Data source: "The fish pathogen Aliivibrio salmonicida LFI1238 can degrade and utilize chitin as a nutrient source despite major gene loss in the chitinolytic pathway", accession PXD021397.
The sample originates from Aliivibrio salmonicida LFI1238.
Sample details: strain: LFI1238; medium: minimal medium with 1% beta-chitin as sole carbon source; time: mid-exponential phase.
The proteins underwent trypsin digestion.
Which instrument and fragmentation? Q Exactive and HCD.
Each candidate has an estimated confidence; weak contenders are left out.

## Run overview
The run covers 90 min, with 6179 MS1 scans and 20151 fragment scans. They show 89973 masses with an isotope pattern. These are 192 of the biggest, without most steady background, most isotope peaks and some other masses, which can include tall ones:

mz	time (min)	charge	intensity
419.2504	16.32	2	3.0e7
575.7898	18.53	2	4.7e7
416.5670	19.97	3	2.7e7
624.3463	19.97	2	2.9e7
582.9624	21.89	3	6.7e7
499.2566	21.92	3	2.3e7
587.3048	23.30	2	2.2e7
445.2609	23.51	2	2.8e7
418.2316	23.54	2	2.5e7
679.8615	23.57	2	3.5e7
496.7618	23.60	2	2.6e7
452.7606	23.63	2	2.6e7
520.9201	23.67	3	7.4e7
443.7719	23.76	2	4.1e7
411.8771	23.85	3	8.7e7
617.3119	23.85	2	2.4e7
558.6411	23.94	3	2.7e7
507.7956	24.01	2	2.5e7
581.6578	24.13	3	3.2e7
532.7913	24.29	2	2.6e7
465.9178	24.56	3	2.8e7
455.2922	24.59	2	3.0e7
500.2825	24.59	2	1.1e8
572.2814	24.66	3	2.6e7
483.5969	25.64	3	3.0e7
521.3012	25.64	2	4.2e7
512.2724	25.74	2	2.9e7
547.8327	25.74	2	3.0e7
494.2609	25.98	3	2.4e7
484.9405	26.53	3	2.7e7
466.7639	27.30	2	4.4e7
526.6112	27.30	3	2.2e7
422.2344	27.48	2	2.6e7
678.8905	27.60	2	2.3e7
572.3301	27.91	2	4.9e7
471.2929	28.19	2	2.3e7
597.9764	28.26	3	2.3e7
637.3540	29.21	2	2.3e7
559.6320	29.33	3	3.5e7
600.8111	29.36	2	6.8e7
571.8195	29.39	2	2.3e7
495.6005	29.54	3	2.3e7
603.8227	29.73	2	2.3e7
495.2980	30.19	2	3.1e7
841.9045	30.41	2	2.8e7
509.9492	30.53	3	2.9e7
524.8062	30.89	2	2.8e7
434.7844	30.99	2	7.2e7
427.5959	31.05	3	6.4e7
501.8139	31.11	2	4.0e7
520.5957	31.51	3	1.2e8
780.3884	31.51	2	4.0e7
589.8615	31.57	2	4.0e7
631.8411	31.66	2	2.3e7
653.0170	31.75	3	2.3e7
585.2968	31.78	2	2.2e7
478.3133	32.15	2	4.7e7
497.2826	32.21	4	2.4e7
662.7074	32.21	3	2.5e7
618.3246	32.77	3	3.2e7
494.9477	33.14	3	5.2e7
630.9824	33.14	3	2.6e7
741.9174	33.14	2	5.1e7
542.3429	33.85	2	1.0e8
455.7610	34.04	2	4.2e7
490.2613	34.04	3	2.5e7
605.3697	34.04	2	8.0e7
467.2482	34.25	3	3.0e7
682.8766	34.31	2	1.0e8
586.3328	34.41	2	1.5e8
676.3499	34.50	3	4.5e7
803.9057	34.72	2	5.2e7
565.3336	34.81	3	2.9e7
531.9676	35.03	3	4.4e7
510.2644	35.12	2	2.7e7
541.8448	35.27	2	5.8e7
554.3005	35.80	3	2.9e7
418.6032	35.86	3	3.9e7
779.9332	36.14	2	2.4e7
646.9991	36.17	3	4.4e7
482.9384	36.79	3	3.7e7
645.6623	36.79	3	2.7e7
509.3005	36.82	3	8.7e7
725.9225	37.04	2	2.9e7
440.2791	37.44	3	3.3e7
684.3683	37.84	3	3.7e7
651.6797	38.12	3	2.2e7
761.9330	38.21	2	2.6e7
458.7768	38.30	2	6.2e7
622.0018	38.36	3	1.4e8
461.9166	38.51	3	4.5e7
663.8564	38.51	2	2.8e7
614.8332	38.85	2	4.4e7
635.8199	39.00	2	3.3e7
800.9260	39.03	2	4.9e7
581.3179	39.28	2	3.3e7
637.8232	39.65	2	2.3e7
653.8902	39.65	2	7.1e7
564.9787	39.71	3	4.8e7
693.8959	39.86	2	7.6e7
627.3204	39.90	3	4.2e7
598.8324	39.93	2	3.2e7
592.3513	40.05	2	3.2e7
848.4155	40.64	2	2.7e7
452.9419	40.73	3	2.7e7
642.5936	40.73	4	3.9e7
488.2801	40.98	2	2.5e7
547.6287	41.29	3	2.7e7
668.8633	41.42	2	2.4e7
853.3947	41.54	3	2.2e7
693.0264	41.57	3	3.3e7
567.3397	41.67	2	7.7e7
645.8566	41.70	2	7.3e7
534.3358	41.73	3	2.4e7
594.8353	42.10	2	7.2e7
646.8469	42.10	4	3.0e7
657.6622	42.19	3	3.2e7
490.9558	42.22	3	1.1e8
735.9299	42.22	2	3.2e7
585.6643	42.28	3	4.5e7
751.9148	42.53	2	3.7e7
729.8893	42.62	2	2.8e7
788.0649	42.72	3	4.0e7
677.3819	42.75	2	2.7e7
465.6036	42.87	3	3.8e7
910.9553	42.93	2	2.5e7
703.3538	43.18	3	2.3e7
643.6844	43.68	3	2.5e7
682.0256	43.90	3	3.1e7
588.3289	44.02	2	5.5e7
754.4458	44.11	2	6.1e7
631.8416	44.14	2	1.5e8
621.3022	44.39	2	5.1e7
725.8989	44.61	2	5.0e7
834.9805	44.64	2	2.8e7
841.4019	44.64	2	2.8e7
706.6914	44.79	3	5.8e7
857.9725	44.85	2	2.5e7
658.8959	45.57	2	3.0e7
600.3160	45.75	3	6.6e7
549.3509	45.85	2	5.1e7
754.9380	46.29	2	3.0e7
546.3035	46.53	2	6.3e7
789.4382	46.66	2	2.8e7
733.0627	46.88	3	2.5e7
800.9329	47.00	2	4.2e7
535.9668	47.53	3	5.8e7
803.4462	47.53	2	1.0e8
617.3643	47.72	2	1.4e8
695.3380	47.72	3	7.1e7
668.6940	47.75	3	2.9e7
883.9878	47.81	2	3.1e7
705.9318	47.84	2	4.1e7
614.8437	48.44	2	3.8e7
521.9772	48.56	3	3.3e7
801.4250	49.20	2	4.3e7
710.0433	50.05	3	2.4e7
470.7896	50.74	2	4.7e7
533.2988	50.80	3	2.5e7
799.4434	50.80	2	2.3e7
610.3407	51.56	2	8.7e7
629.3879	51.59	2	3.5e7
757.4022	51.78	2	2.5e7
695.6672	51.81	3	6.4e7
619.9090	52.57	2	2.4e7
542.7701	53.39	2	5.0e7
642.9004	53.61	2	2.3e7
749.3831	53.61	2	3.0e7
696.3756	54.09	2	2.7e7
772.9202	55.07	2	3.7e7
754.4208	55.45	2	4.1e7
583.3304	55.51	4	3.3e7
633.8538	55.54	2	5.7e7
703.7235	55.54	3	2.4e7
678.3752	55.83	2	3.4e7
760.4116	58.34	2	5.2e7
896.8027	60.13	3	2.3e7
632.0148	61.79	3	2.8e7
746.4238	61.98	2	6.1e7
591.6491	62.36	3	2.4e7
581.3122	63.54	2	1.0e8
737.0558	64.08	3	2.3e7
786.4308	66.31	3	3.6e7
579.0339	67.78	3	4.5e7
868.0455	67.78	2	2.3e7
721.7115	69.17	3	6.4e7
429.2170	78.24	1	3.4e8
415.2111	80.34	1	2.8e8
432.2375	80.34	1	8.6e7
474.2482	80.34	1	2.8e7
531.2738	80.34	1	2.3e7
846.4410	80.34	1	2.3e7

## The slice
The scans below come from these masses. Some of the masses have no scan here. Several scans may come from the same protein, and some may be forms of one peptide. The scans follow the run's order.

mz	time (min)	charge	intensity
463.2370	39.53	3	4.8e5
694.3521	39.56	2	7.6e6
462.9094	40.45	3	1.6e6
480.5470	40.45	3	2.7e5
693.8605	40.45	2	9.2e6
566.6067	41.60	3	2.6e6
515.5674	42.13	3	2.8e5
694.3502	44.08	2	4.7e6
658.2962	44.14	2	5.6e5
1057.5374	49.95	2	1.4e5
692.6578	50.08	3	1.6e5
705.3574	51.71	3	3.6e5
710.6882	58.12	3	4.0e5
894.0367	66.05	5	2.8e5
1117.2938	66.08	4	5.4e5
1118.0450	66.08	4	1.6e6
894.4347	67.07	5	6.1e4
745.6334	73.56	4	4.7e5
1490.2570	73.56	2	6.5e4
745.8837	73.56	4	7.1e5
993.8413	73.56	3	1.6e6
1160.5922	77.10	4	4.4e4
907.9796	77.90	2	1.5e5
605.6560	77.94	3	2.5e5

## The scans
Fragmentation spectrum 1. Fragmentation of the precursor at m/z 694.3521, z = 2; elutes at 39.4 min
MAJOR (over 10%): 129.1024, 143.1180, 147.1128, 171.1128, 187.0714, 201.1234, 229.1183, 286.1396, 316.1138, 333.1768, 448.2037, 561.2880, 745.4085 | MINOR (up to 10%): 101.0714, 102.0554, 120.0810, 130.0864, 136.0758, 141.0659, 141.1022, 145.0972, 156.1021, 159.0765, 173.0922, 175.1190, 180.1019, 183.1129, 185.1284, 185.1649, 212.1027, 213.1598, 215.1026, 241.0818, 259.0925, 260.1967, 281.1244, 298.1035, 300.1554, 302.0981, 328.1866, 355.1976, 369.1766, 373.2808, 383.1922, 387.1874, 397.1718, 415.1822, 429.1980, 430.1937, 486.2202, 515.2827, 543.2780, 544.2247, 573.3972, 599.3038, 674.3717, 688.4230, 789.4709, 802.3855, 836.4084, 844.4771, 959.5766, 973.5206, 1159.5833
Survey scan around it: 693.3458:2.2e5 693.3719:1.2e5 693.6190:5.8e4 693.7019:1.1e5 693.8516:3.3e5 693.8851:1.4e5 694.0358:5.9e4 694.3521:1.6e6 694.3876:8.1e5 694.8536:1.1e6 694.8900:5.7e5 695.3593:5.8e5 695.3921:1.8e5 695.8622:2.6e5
Peptide matches:
1. DIGEEVAILN(deam)GEK (99%)
From: Bisucaberin biosynthesis protein C (bibC, B6EP94)
Peak identities: 102.0554 -> E immonium; 129.1024 -> y1-H2O; 130.0864 -> y1-NH3; 143.1180 -> IG-CO internal; 147.1128 -> y1; 159.0765 -> GE-CO internal; 171.1128 -> IG internal; 185.1284 -> AI internal; 187.0714 -> GE internal; 201.1234 -> a2; 229.1183 -> b2; 241.0818 -> EE-H2O internal; 259.0925 -> EE internal; 286.1396 -> b3; 298.1035 -> GEE-H2O internal; 300.1554 -> IGE internal; 302.0981 -> N(deam)GE internal; 316.1138 -> GEE internal; 333.1768 -> y3; 387.1874 -> a4; 397.1718 -> b4-H2O; 415.1822 -> b4; 429.1980 -> IGEE internal; 430.1937 -> y4-H2O; 448.2037 -> y4; 543.2780 -> y5-H2O; 544.2247 -> b5; 561.2880 -> y5; 674.3717 -> y6; 745.4085 -> y7; 844.4771 -> y8; 973.5206 -> y9; 1159.5833 -> y11

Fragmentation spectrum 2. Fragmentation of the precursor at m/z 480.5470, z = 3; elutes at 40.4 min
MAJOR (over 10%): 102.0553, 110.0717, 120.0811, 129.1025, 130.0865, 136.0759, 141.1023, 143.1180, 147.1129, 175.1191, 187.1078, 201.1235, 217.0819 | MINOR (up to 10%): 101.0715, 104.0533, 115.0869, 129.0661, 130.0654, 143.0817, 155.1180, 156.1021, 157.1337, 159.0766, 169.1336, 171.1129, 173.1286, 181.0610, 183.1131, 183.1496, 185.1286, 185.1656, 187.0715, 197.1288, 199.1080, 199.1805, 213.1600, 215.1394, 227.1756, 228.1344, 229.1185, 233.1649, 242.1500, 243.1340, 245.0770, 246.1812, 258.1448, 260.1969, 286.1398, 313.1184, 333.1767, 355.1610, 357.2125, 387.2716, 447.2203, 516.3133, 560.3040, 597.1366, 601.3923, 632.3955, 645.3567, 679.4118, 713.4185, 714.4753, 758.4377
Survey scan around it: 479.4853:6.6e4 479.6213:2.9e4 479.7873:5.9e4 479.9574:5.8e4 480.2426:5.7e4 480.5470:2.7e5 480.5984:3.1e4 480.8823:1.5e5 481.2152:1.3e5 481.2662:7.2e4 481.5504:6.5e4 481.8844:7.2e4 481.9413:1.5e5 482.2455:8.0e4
Against scan 1, the neutral mass is about 51.93 Da heavier. The peaks in common include scan 1's b2, b3, y1 and y3.
Peptide matches:
1. DIGEEVAILNGEK, carrying an iron(III) ion in place of three protons (+52.911 Da) at an undetermined site (90%)
From: Bisucaberin biosynthesis protein C (bibC, B6EP94)
Peak identities: 102.0553 -> E immonium; 129.1025 -> y1-H2O; 130.0865 -> y1-NH3; 147.1129 -> y1; 201.1235 -> a2; 229.1185 -> b2; 258.1448 -> a3; 286.1398 -> b3; 333.1767 -> y3; 447.2203 -> y4; 560.3040 -> y5; 597.1366 -> b5

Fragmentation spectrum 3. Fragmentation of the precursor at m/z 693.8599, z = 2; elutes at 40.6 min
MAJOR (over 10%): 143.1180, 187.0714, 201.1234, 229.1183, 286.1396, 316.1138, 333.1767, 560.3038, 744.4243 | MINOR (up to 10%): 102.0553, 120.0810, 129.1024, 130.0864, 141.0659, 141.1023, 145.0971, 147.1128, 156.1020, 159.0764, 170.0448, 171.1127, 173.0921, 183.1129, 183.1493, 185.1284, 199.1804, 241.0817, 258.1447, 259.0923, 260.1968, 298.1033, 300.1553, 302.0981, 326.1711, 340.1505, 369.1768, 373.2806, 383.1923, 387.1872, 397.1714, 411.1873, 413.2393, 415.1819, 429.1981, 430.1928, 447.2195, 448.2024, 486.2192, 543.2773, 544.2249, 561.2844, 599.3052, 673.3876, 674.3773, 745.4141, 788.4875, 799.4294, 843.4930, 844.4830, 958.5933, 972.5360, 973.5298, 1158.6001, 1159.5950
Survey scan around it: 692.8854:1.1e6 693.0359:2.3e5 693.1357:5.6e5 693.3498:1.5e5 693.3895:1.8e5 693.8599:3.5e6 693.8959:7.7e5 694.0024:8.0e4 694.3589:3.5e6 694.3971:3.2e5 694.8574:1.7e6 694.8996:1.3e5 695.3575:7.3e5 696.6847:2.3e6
Relative to scan 1, this peptide measures about 0.98 Da lighter. Shared peaks include scan 1's b2, b3, b4, b5, y1 and y3. Moved by the same mass: scan 1's y4 to 447.2195, y5 to 560.3038, y6 to 673.3876, y7 to 744.4243, y8 to 843.4930.
Peptide matches:
1. DIGEEVAILNGEK (99%)
From: Bisucaberin biosynthesis protein C (bibC, B6EP94)
Peak identities: 102.0553 -> E immonium; 129.1024 -> y1-H2O; 130.0864 -> y1-NH3; 147.1128 -> y1; 159.0764 -> GE-CO internal; 185.1284 -> AI internal; 187.0714 -> GE internal; 201.1234 -> a2; 229.1183 -> b2; 241.0817 -> EE-H2O internal; 258.1447 -> a3; 259.0923 -> EE internal; 286.1396 -> b3; 298.1033 -> GEE-H2O internal; 316.1138 -> GEE internal; 333.1767 -> y3; 387.1872 -> a4; 397.1714 -> b4-H2O; 413.2393 -> EVAI internal; 415.1819 -> b4; 430.1928 -> y4-NH3; 447.2195 -> y4; 543.2773 -> y5-NH3; 544.2249 -> b5; 560.3038 -> y5; 673.3876 -> y6; 744.4243 -> y7; 843.4930 -> y8; 972.5360 -> y9; 1158.6001 -> y11; 1159.5950 -> y11 13C
Apparently also in the isolation window: GIEEGITNSILIK (2+, m/z 693.90): 171.1127 -> b2; 260.1968 -> y2; 300.1553 -> b3; 373.2806 -> y3; 429.1981 -> b4; 486.2192 -> b5; 599.3052 -> b6; 788.4875 -> y7; 958.5933 -> y9

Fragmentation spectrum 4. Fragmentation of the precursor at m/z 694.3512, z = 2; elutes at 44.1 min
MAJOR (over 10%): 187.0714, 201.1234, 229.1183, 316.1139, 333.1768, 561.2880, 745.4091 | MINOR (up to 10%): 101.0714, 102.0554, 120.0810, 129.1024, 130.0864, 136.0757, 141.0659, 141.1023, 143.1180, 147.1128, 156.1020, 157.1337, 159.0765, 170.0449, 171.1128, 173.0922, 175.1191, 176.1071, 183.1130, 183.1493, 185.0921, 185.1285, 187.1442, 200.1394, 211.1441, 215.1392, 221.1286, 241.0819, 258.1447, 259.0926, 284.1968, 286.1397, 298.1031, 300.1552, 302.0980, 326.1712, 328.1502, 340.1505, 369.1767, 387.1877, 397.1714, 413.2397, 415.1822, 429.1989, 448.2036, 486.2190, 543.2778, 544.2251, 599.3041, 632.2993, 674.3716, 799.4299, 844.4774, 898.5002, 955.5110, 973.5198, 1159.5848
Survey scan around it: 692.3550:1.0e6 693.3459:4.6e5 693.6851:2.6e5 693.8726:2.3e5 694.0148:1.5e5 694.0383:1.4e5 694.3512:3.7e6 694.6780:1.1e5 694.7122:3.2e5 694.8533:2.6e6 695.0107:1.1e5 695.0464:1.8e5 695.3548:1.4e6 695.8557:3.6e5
Same precursor as scan 1, but 5 min later. Shared peaks include scan 1's y3, y4, y5, y6, y7, y8, y9 and y11.
Peptide matches:
1. DIGEEVAILN(deam)GEK (99%)
From: Bisucaberin biosynthesis protein C (bibC, B6EP94)
Peak identities: 102.0554 -> E immonium; 129.1024 -> y1-H2O; 130.0864 -> y1-NH3; 143.1180 -> IG-CO internal; 147.1128 -> y1; 157.1337 -> AI-CO internal; 159.0765 -> GE-CO internal; 171.1128 -> IG internal; 185.1285 -> AI internal; 187.0714 -> GE internal; 201.1234 -> a2; 229.1183 -> b2; 241.0819 -> EE-H2O internal; 258.1447 -> a3; 259.0926 -> EE internal; 284.1968 -> VAI internal; 286.1397 -> b3; 298.1031 -> GEE-H2O internal; 300.1552 -> IGE internal; 302.0980 -> N(deam)GE internal; 316.1139 -> GEE internal; 333.1768 -> y3; 387.1877 -> a4; 397.1714 -> b4-H2O; 413.2397 -> EVAI internal; 415.1822 -> b4; 429.1989 -> IGEE internal; 448.2036 -> y4; 543.2778 -> y5-H2O; 544.2251 -> b5; 561.2880 -> y5; 674.3716 -> y6; 745.4091 -> y7; 844.4774 -> y8; 955.5110 -> y9-H2O; 973.5198 -> y9; 1159.5848 -> y11

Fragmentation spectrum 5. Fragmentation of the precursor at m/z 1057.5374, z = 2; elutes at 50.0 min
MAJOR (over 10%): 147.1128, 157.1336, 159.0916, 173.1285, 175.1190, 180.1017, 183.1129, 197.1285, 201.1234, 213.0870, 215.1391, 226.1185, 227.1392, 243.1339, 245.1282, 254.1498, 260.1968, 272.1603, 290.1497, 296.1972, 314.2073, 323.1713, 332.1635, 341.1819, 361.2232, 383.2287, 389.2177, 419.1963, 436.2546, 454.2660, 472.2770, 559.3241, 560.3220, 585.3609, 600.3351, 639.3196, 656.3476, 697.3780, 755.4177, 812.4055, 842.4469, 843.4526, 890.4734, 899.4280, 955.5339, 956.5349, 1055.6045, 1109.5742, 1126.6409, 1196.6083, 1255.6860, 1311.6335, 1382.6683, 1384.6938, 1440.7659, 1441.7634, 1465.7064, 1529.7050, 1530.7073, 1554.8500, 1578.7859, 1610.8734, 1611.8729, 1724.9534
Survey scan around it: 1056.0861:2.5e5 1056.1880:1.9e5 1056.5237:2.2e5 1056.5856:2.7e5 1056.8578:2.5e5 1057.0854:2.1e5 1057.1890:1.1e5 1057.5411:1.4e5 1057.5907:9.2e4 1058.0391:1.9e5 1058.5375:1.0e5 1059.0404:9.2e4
Peptide matches:
1. SLISALM(ox)ADSPLSDHNWLK (99%)
From: Bisucaberin biosynthesis protein C (bibC, B6EP94)
Peak identities: 147.1128 -> y1; 159.0916 -> W immonium; 173.1285 -> a2; 183.1129 -> b2-H2O; 201.1234 -> b2; 254.1498 -> ISA-H2O internal; 260.1968 -> y2; 272.1603 -> ISA internal; 296.1972 -> b3-H2O; 314.2073 -> b3; 332.1635 -> ALM(ox) internal; 383.2287 -> b4-H2O; 419.1963 -> SALM(ox) internal; 454.2660 -> b5-H2O; 472.2770 -> b5; 560.3220 -> y4; 585.3609 -> b6; 697.3780 -> y5; 812.4055 -> y6; 1109.5742 -> y9; 1196.6083 -> y10; 1311.6335 -> y11; 1382.6683 -> y12; 1465.7064 -> y13-CH4SO; 1529.7050 -> y13; 1530.7073 -> y13 13C; 1578.7859 -> y14-CH4SO

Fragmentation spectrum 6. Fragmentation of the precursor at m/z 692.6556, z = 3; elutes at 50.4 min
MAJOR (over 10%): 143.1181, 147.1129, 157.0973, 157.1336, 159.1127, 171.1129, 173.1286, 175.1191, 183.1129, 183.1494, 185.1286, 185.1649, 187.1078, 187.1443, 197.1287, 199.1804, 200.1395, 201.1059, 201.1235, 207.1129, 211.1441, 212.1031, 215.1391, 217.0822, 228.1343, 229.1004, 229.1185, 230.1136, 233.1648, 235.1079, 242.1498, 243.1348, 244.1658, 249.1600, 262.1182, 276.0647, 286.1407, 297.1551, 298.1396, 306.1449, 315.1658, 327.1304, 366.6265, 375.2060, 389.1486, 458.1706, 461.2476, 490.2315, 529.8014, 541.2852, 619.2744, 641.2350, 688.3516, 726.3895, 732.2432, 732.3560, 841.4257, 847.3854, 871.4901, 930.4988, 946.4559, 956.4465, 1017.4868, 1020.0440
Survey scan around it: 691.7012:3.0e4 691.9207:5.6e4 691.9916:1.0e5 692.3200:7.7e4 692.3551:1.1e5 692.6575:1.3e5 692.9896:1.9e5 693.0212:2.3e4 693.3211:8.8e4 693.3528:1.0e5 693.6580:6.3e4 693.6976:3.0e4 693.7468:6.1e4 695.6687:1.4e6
Peptide matches:
1. TLPNDMNC(cam)LAVDLEDPMK (99%)
From: Bisucaberin biosynthesis protein C (bibC, B6EP94)
Peak identities: 147.1129 -> y1; 187.1443 -> a2; 197.1287 -> b2-H2O; 215.1391 -> b2; 286.1407 -> AVD internal; 327.1304 -> PND internal; 375.2060 -> y3; 458.1706 -> PNDM internal; 490.2315 -> y4; 619.2744 -> y5; 732.2432 -> PNDMNC(cam) internal; 732.3560 -> y6; 847.3854 -> y7; 946.4559 -> y8; 1017.4868 -> y9

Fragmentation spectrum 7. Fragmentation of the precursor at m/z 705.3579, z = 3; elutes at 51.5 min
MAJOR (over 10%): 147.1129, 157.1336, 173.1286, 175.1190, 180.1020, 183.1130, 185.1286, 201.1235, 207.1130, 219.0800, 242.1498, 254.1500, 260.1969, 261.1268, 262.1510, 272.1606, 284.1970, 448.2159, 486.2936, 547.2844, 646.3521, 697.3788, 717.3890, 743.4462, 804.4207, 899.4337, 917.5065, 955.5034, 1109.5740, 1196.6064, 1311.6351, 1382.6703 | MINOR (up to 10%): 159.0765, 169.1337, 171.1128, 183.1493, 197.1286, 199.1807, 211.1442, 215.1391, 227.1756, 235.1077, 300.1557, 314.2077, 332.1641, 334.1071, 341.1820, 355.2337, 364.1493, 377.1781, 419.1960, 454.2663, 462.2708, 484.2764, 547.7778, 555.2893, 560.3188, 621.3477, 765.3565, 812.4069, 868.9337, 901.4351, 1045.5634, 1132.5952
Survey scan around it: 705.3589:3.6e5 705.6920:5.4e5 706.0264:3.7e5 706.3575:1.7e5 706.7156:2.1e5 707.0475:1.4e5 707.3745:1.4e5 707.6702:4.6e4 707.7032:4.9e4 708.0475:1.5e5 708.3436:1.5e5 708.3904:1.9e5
The same neutral mass as scan 5, in a different charge state, but 2 min later. The peaks in common include scan 5's y2, y4, y5, y6, y9, y10, y11 and y12.
Peptide matches:
1. SLISALM(ox)ADSPLSDHNWLK (99%)
From: Bisucaberin biosynthesis protein C (bibC, B6EP94)
Peak identities: 147.1129 -> y1; 173.1286 -> a2; 183.1130 -> b2-H2O; 201.1235 -> b2; 254.1500 -> ISA-H2O internal; 260.1969 -> y2; 272.1606 -> ISA internal; 314.2077 -> b3; 332.1641 -> ALM(ox) internal; 334.1071 -> M(ox)AD internal; 419.1960 -> SALM(ox) internal; 454.2663 -> b5-H2O; 555.2893 -> y9++; 560.3188 -> y4; 697.3788 -> y5; 765.3565 -> y13++; 812.4069 -> y6; 899.4337 -> y7; 1109.5740 -> y9; 1196.6064 -> y10; 1311.6351 -> y11; 1382.6703 -> y12

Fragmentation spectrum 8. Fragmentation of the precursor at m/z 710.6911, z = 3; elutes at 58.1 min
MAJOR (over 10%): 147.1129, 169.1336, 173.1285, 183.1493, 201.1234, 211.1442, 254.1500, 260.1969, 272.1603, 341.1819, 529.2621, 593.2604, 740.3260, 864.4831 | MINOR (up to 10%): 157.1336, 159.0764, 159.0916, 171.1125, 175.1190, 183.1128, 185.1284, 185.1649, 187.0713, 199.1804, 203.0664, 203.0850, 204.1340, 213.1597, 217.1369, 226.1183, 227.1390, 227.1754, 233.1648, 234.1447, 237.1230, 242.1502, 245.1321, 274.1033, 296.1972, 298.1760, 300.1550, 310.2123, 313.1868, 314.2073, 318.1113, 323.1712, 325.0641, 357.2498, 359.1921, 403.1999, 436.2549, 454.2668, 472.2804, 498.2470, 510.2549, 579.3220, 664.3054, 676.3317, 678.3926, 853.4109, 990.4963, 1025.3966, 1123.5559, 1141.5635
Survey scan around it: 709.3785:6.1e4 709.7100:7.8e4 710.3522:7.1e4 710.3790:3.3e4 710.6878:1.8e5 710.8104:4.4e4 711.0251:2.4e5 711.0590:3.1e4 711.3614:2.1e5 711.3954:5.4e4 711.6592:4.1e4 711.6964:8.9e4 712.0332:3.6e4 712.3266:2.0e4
Peptide matches:
1. SLISALMADSPLSDHNW(diox)LK (35%)
2. none of these (65%)
From: Bisucaberin biosynthesis protein C (bibC, B6EP94), if the peptide is right
Peak identities: 147.1129 -> y1; 159.0916 -> W immonium; 173.1285 -> a2; 183.1128 -> b2-H2O; 201.1234 -> b2; 254.1500 -> ISA-H2O internal; 260.1969 -> y2; 272.1603 -> ISA internal; 274.1033 -> ADS internal; 296.1972 -> b3-H2O; 298.1760 -> SPL internal; 314.2073 -> b3; 318.1113 -> MAD internal; 403.1999 -> SALM internal; 454.2668 -> b5-H2O; 472.2804 -> b5; 664.3054 -> PLSDHN internal; 1123.5559 -> y9-H2O; 1141.5635 -> y9

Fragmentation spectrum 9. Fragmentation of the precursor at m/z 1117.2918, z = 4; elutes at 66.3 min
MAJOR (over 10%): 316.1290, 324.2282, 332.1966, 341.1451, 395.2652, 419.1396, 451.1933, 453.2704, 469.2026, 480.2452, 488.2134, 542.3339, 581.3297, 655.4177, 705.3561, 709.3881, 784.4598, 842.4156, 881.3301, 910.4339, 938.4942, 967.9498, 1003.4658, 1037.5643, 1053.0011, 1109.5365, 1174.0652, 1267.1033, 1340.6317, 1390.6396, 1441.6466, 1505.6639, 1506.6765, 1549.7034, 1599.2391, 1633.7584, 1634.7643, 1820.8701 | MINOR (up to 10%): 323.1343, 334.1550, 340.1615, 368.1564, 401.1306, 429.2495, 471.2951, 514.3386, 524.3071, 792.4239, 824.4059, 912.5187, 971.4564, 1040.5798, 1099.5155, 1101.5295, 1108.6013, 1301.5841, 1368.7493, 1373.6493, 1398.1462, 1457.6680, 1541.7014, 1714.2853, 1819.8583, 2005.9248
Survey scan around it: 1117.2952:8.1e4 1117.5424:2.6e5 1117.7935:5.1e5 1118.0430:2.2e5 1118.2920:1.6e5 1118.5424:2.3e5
Peptide matches:
1. FIAPLLEQQTQVSESDFWEIVADSVKDYQQEHPQFDAK (99%)
From: Bisucaberin biosynthesis protein C (bibC, B6EP94)
Peak identities: 316.1290 -> WE internal; 324.2282 -> PLL internal; 332.1966 -> b3; 334.1550 -> FW internal; 395.2652 -> IAPL internal; 419.1396 -> SESD internal; 429.2495 -> b4; 453.2704 -> PLLE internal; 480.2452 -> y4; 488.2134 -> PQFD internal; 514.3386 -> a5; 542.3339 -> b5; 581.3297 -> PLLEQ internal; 655.4177 -> b6; 705.3561 -> y6; 709.3881 -> PLLEQQ internal; 784.4598 -> b7; 824.4059 -> y7-H2O; 842.4156 -> y7; 910.4339 -> y15++; 912.5187 -> b8; 967.9498 -> y16++; 971.4564 -> y8; 1003.4658 -> y17++; 1040.5798 -> b9; 1053.0011 -> y18++; 1099.5155 -> y9; 1109.5365 -> y19++; 1174.0652 -> y20++; 1267.1033 -> y21++; 1340.6317 -> y22++; 1368.7493 -> b12; 1390.6396 -> y11; 1398.1462 -> y23++; 1505.6639 -> y12; 1506.6765 -> y12 13C; 1549.7034 -> y26++; 1599.2391 -> y27++; 1633.7584 -> y13; 1634.7643 -> y13 13C; 1819.8583 -> y15; 1820.8701 -> y15 13C; 2005.9248 -> y17

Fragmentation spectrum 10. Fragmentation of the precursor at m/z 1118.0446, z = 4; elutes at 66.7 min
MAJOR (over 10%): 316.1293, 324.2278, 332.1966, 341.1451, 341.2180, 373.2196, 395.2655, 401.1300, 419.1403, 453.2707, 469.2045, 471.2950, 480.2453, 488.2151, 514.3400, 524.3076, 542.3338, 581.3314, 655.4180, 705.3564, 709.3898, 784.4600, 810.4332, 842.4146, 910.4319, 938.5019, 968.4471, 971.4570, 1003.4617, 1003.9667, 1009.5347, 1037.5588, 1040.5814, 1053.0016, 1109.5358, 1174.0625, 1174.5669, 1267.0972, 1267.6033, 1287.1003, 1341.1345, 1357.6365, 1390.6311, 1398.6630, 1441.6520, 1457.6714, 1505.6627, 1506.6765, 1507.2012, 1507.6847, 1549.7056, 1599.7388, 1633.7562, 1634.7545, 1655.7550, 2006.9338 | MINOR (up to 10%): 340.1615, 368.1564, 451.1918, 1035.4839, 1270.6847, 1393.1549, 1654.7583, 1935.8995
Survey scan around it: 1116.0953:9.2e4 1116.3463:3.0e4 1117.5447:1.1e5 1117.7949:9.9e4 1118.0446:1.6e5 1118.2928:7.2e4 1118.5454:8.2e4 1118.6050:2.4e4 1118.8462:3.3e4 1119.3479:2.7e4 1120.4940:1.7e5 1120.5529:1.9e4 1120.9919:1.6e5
Peptide matches:
1. FIAPLLEQQTQVSESDFWEIVADSVKDYQQEHPQFDAK via the M+3 peak (85%)
2. FIAPLLEQQTQ(deam)VSESDFWEIVADSVKDYQQEHPQFDAK via the M+2 peak (5%)
A deamidated peptide is hard to tell from a heavier isotope of the unmodified one.
From: Bisucaberin biosynthesis protein C (bibC, B6EP94)
Peak identities, assuming the first: 316.1293 -> WE internal; 324.2278 -> PLL internal; 332.1966 -> b3; 395.2655 -> IAPL internal; 419.1403 -> SESD internal; 453.2707 -> PLLE internal; 480.2453 -> y4; 488.2151 -> PQFD internal; 514.3400 -> a5; 542.3338 -> b5; 581.3314 -> PLLEQ internal; 655.4180 -> b6; 705.3564 -> y6; 709.3898 -> PLLEQQ internal; 784.4600 -> b7; 842.4146 -> y7; 910.4319 -> y15++; 971.4570 -> y8; 1003.4617 -> y17++; 1003.9667 -> y17++ 13C; 1040.5814 -> b9; 1053.0016 -> y18++; 1109.5358 -> y19++; 1174.0625 -> y20++; 1174.5669 -> y20++ 13C; 1267.0972 -> y21++; 1267.6033 -> y21++ 13C; 1390.6311 -> y11; 1505.6627 -> y12; 1506.6765 -> y12 13C; 1507.6847 -> y12 13C2; 1549.7056 -> y26++; 1633.7562 -> y13; 1634.7545 -> y13 13C; 1654.7583 -> y28-NH3++

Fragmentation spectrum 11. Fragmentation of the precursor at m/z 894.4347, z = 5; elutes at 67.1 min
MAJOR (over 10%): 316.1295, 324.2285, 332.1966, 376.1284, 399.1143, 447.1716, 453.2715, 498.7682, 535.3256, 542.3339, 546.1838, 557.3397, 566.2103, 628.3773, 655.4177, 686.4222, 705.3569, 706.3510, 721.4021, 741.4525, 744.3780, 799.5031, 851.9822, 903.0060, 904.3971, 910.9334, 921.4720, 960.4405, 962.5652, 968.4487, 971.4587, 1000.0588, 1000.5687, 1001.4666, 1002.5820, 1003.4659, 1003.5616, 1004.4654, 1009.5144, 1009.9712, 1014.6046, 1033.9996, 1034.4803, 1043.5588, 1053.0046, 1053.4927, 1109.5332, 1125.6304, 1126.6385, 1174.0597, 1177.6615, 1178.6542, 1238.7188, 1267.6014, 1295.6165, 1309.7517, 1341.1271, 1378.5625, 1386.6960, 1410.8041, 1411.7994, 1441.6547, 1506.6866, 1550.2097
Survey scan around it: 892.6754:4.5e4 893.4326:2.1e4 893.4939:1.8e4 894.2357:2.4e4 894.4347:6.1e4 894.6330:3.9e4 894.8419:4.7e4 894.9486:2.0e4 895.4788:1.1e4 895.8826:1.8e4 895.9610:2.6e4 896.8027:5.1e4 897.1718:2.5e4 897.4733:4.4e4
Peptide matches:
1. FIAPLLEQQTQVSESDFWEIVADSVKDYQQEHPQFDAK via the M+2 peak (25%)
2. FIAPLLEQQTQVSESDFWEIVADSVKDYQ(deam)QEHPQFDAK via the M+1 peak (25%)
3. FIAPLLEQQTQVSESDFWEIVADSVKDYQQ(deam)EHPQFDAK via the M+1 peak (20%)
4. FIAPLLEQQTQ(deam)VSESDFWEIVADSVKDYQQEHPQFDAK via the M+1 peak (5%)
5. none of these (25%)
A deamidated peptide is hard to tell from a heavier isotope of the unmodified one.
From: Bisucaberin biosynthesis protein C (bibC, B6EP94), if the peptide is right
Peak identities, assuming the first: 324.2285 -> PLL internal; 332.1966 -> b3; 453.2715 -> PLLE internal; 542.3339 -> b5; 655.4177 -> b6; 705.3569 -> y6; 971.4587 -> y8; 1003.4659 -> y17++; 1004.4654 -> y25+++; 1053.0046 -> y18++; 1109.5332 -> y19++; 1174.0597 -> y20++; 1441.6547 -> y24++

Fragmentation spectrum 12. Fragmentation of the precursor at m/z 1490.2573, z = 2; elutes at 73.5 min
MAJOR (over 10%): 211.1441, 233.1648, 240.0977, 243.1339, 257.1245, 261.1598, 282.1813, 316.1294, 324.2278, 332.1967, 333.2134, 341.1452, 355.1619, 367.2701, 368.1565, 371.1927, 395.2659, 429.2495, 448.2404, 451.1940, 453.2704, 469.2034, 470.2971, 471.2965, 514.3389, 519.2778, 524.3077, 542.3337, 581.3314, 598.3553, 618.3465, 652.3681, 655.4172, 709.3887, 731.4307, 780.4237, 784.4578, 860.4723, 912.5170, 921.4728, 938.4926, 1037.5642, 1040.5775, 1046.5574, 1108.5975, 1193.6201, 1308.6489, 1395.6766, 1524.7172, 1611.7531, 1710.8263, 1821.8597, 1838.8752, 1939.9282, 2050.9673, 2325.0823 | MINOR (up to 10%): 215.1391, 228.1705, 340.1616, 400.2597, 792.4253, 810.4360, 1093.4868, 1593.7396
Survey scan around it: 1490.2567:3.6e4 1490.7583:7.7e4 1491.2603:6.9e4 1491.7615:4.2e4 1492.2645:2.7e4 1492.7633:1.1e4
Against scan 9, this peptide measures about 1486.64 Da lighter. The peaks in common include that scan's b3, b4, b5, b6, b7, b8 and b9. Moved by the same mass: scan 9's y15 to 333.2134 (y3 here), y17 to 519.2778 (y5 here).
Peptide matches:
1. FIAPLLEQQTQVSESDFWEIVADSVK (99%)
From: Bisucaberin biosynthesis protein C (bibC, B6EP94)
Peak identities: 211.1441 -> PL internal; 215.1391 -> LE-CO internal; 228.1705 -> y2-H2O; 233.1648 -> a2; 243.1339 -> LE internal; 257.1245 -> QQ internal; 261.1598 -> b2; 282.1813 -> IAP internal; 316.1294 -> WE internal; 324.2278 -> PLL internal; 332.1967 -> b3; 333.2134 -> y3; 371.1927 -> LEQ internal; 395.2659 -> IAPL internal; 429.2495 -> b4; 448.2404 -> y4; 453.2704 -> PLLE internal; 514.3389 -> a5; 519.2778 -> y5; 542.3337 -> b5; 581.3314 -> PLLEQ internal; 618.3465 -> y6; 655.4172 -> b6; 709.3887 -> PLLEQQ internal; 731.4307 -> y7; 784.4578 -> b7; 860.4723 -> y8; 912.5170 -> b8; 1040.5775 -> b9; 1046.5574 -> y9; 1193.6201 -> y10; 1308.6489 -> y11; 1395.6766 -> y12; 1524.7172 -> y13; 1593.7396 -> y14-H2O; 1611.7531 -> y14; 1710.8263 -> y15; 1821.8597 -> y16-NH3; 1838.8752 -> y16; 1939.9282 -> y17; 2050.9673 -> y18-NH3; 2325.0823 -> y20

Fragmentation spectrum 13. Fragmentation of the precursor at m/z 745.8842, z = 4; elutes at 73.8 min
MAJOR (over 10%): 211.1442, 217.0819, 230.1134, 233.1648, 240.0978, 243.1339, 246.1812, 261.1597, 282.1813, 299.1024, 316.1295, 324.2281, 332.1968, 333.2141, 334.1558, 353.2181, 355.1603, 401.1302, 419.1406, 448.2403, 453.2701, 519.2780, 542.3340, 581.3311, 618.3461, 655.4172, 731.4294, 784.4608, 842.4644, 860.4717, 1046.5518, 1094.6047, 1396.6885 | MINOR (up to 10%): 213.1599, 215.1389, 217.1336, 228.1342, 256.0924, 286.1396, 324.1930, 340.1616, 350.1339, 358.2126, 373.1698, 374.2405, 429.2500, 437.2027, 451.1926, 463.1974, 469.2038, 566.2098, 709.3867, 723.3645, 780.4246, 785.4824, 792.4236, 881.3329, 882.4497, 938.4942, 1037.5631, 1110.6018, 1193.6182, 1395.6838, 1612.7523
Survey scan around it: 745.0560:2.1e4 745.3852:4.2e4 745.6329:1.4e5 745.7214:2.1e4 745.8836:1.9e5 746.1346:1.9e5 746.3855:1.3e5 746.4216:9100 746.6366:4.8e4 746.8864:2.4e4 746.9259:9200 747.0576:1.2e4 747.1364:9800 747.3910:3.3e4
Peptide matches:
1. FIAPLLEQQTQVSESDFWEIVADSVK via the M+1 peak (98%)
From: Bisucaberin biosynthesis protein C (bibC, B6EP94)
Peak identities: 211.1442 -> PL internal; 213.1599 -> IV internal; 215.1389 -> LE-CO internal; 217.0819 -> SE internal; 228.1342 -> QV internal; 230.1134 -> QT internal; 233.1648 -> a2; 243.1339 -> LE internal; 246.1812 -> y2; 261.1597 -> b2; 282.1813 -> IAP internal; 286.1396 -> VAD internal; 316.1295 -> WE internal; 324.2281 -> PLL internal; 332.1968 -> b3; 333.2141 -> y3; 334.1558 -> FW internal; 350.1339 -> SDF internal; 373.1698 -> VADS internal; 419.1406 -> SESD internal; 429.2500 -> b4; 448.2403 -> y4; 453.2701 -> PLLE internal; 463.1974 -> FWE internal; 519.2780 -> y5; 542.3340 -> b5; 581.3311 -> PLLEQ internal; 618.3461 -> y6; 655.4172 -> b6; 709.3867 -> PLLEQQ internal; 731.4294 -> y7; 784.4608 -> b7; 842.4644 -> y8-H2O; 860.4717 -> y8; 1046.5518 -> y9; 1193.6182 -> y10; 1395.6838 -> y12; 1396.6885 -> y12 13C

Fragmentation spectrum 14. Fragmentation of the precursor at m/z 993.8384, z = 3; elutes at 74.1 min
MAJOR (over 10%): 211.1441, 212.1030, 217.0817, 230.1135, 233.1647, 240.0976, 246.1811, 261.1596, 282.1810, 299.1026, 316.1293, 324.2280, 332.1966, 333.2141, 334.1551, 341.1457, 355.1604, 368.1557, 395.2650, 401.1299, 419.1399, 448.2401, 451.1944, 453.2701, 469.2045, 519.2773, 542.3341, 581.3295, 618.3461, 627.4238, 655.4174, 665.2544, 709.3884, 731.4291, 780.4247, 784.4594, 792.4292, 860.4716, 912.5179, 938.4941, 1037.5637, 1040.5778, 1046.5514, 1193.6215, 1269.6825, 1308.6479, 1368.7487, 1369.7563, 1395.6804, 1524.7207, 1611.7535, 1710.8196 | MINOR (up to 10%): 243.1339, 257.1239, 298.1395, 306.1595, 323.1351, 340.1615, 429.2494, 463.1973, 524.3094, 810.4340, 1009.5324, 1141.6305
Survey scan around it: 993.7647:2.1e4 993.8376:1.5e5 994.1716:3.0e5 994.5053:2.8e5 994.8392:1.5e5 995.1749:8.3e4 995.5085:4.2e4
The same neutral mass as scan 12, in a different charge state. The peaks in common include scan 12's y8, y9, y10, y11, y12, y13, y14 and y15.
Peptide matches:
1. FIAPLLEQQTQVSESDFWEIVADSVK (99%)
From: Bisucaberin biosynthesis protein C (bibC, B6EP94)
Peak identities: 211.1441 -> PL internal; 212.1030 -> QT-H2O internal; 217.0817 -> SE internal; 230.1135 -> QT internal; 233.1647 -> a2; 243.1339 -> LE internal; 246.1811 -> y2; 257.1239 -> QQ internal; 261.1596 -> b2; 282.1810 -> IAP internal; 306.1595 -> FW-CO internal; 316.1293 -> WE internal; 324.2280 -> PLL internal; 332.1966 -> b3; 333.2141 -> y3; 334.1551 -> FW internal; 395.2650 -> IAPL internal; 419.1399 -> SESD internal; 429.2494 -> b4; 448.2401 -> y4; 453.2701 -> PLLE internal; 463.1973 -> FWE internal; 519.2773 -> y5; 542.3341 -> b5; 581.3295 -> PLLEQ internal; 618.3461 -> y6; 627.4238 -> a6; 655.4174 -> b6; 709.3884 -> PLLEQQ internal; 731.4291 -> y7; 784.4594 -> b7; 860.4716 -> y8; 912.5179 -> b8; 1040.5778 -> b9; 1046.5514 -> y9; 1141.6305 -> b10; 1193.6215 -> y10; 1269.6825 -> b11; 1308.6479 -> y11; 1368.7487 -> b12; 1369.7563 -> b12 13C; 1395.6804 -> y12; 1524.7207 -> y13; 1611.7535 -> y14; 1710.8196 -> y15

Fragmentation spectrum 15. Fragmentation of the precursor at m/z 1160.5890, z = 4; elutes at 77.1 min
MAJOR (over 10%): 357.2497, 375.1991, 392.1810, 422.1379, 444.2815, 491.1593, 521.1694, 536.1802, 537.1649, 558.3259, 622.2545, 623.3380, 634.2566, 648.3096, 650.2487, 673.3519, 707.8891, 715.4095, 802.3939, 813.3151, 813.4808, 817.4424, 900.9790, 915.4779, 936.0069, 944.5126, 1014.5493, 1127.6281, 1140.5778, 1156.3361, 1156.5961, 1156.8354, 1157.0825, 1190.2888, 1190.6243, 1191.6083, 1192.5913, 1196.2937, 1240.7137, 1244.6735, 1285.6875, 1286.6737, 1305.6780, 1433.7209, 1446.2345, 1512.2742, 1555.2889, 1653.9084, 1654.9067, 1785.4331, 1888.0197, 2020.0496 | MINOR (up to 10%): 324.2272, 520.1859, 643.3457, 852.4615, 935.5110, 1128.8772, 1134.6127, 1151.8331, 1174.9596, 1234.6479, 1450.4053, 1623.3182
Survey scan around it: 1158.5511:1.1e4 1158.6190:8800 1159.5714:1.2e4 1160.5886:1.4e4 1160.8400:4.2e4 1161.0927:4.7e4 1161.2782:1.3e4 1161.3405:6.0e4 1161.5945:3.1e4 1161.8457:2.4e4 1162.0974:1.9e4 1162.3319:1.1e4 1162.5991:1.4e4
Peptide matches:
1. QYM(ox)DLYLQPLLHSFFAYDLVFMPHGENLILVLEDNSPIK (90%)
From: Bisucaberin biosynthesis protein C (bibC, B6EP94)
Peak identities: 324.2272 -> PLL internal; 357.2497 -> y3; 392.1810 -> DLY internal; 422.1379 -> b3-NH3; 444.2815 -> y4; 536.1802 -> b4-H2O; 537.1649 -> b4-NH3; 558.3259 -> y5; 648.3096 -> PHGENL internal; 650.2487 -> b5-NH3; 673.3519 -> y6; 802.3939 -> y7; 813.3151 -> b6-NH3; 915.4779 -> y8; 935.5110 -> y17-H2O++; 936.0069 -> y17-NH3++; 944.5126 -> y17++; 1014.5493 -> y9; 1127.6281 -> y10; 1156.3361 -> p-NH3++++; 1156.5961 -> p-NH3++++ 13C; 1190.2888 -> y31+++; 1190.6243 -> y31+++ 13C; 1240.7137 -> y11; 1623.3182 -> y28++; 1653.9084 -> y15; 1654.9067 -> y15 13C; 1888.0197 -> y17

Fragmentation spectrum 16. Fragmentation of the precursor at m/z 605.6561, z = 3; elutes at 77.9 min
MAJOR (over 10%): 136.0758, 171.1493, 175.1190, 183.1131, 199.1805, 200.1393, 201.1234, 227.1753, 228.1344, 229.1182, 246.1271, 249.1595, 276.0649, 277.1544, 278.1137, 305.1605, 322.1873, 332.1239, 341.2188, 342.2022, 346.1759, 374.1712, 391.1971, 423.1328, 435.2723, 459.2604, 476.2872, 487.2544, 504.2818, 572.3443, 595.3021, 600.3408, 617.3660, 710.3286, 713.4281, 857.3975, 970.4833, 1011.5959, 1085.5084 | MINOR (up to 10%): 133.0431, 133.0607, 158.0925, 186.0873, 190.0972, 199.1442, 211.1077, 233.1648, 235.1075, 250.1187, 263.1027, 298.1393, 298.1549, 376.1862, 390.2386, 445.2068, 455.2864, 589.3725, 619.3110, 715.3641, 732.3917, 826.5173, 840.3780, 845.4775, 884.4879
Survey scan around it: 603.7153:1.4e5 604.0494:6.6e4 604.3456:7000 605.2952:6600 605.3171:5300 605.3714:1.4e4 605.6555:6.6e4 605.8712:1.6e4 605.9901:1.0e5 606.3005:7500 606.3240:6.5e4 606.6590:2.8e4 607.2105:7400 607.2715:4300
Peptide matches:
1. LNYILLDIFDC(cam)IFR (99%)
From: Bisucaberin biosynthesis protein C (bibC, B6EP94)
Peak identities: 133.0431 -> C(cam) immonium; 136.0758 -> Y immonium; 158.0925 -> y1-NH3; 175.1190 -> y1; 199.1805 -> IL-CO internal; 200.1393 -> a2; 201.1234 -> LD-CO internal; 211.1077 -> b2-NH3; 227.1753 -> IL internal; 228.1344 -> b2; 229.1182 -> LD internal; 235.1075 -> FD-CO internal; 249.1595 -> YI-CO internal; 250.1187 -> NY-CO internal; 263.1027 -> FD internal; 276.0649 -> DC(cam) internal; 277.1544 -> YI internal; 278.1137 -> NY internal; 298.1549 -> y4++; 305.1605 -> y2-NH3; 322.1873 -> y2; 342.2022 -> LLD internal; 374.1712 -> b3-NH3; 376.1862 -> DIF internal; 390.2386 -> YIL internal; 391.1971 -> b3; 423.1328 -> FDC(cam) internal; 435.2723 -> y3; 455.2864 -> ILLD internal; 476.2872 -> a4; 487.2544 -> b4-NH3; 504.2818 -> b4; 589.3725 -> a5; 595.3021 -> y4; 600.3408 -> b5-NH3; 617.3660 -> b5; 710.3286 -> y5; 713.4281 -> b6-NH3; 840.3780 -> y6-NH3; 845.4775 -> b7; 857.3975 -> y6; 970.4833 -> y7; 1085.5084 -> y8

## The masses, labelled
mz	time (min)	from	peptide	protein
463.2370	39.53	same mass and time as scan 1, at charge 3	DIGEEVAILN(deam)GEK	bibC
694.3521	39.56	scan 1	DIGEEVAILN(deam)GEK	bibC
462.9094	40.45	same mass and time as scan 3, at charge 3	DIGEEVAILNGEK	bibC
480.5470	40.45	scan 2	DIGEEVAILNGEK and an iron(III) ion in place of three protons (+52.911 Da), position not fixed by the fragments	bibC
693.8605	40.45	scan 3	DIGEEVAILNGEK	bibC
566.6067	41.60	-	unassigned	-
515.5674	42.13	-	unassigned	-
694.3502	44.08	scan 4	DIGEEVAILN(deam)GEK	bibC
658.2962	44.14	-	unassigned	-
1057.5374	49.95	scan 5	SLISALM(ox)ADSPLSDHNWLK	bibC
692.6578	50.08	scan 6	TLPNDMNC(cam)LAVDLEDPMK	bibC
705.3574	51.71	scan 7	SLISALM(ox)ADSPLSDHNWLK	bibC
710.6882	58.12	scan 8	SLISALMADSPLSDHNW(diox)LK (only a guess)	bibC, if the peptide is right
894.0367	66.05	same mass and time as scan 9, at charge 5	FIAPLLEQQTQVSESDFWEIVADSVKDYQQEHPQFDAK	bibC
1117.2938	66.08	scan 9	FIAPLLEQQTQVSESDFWEIVADSVKDYQQEHPQFDAK	bibC
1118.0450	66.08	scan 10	FIAPLLEQQTQVSESDFWEIVADSVKDYQQEHPQFDAK via the M+3 peak	bibC
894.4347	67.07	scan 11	FIAPLLEQQTQVSESDFWEIVADSVKDYQQEHPQFDAK via the M+2 peak (only a guess)	bibC, if the peptide is right
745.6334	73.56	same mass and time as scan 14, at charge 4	FIAPLLEQQTQVSESDFWEIVADSVK	bibC
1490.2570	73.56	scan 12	FIAPLLEQQTQVSESDFWEIVADSVK	bibC
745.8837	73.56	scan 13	FIAPLLEQQTQVSESDFWEIVADSVK via the M+1 peak	bibC
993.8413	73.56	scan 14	FIAPLLEQQTQVSESDFWEIVADSVK	bibC
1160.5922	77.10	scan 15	QYM(ox)DLYLQPLLHSFFAYDLVFMPHGENLILVLEDNSPIK	bibC
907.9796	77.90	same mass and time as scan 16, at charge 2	LNYILLDIFDC(cam)IFR	bibC
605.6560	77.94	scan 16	LNYILLDIFDC(cam)IFR	bibC

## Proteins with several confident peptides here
- Scans 1, 2, 3, 4, 5, 6, 7, 9, 10, 12, 13, 14, 15 and 16: 7 peptides of Bisucaberin biosynthesis protein C (bibC, B6EP94). These scans cover residues 618-675 and 680-762 of its 819 residues. Scans 8 and 11 may belong here too.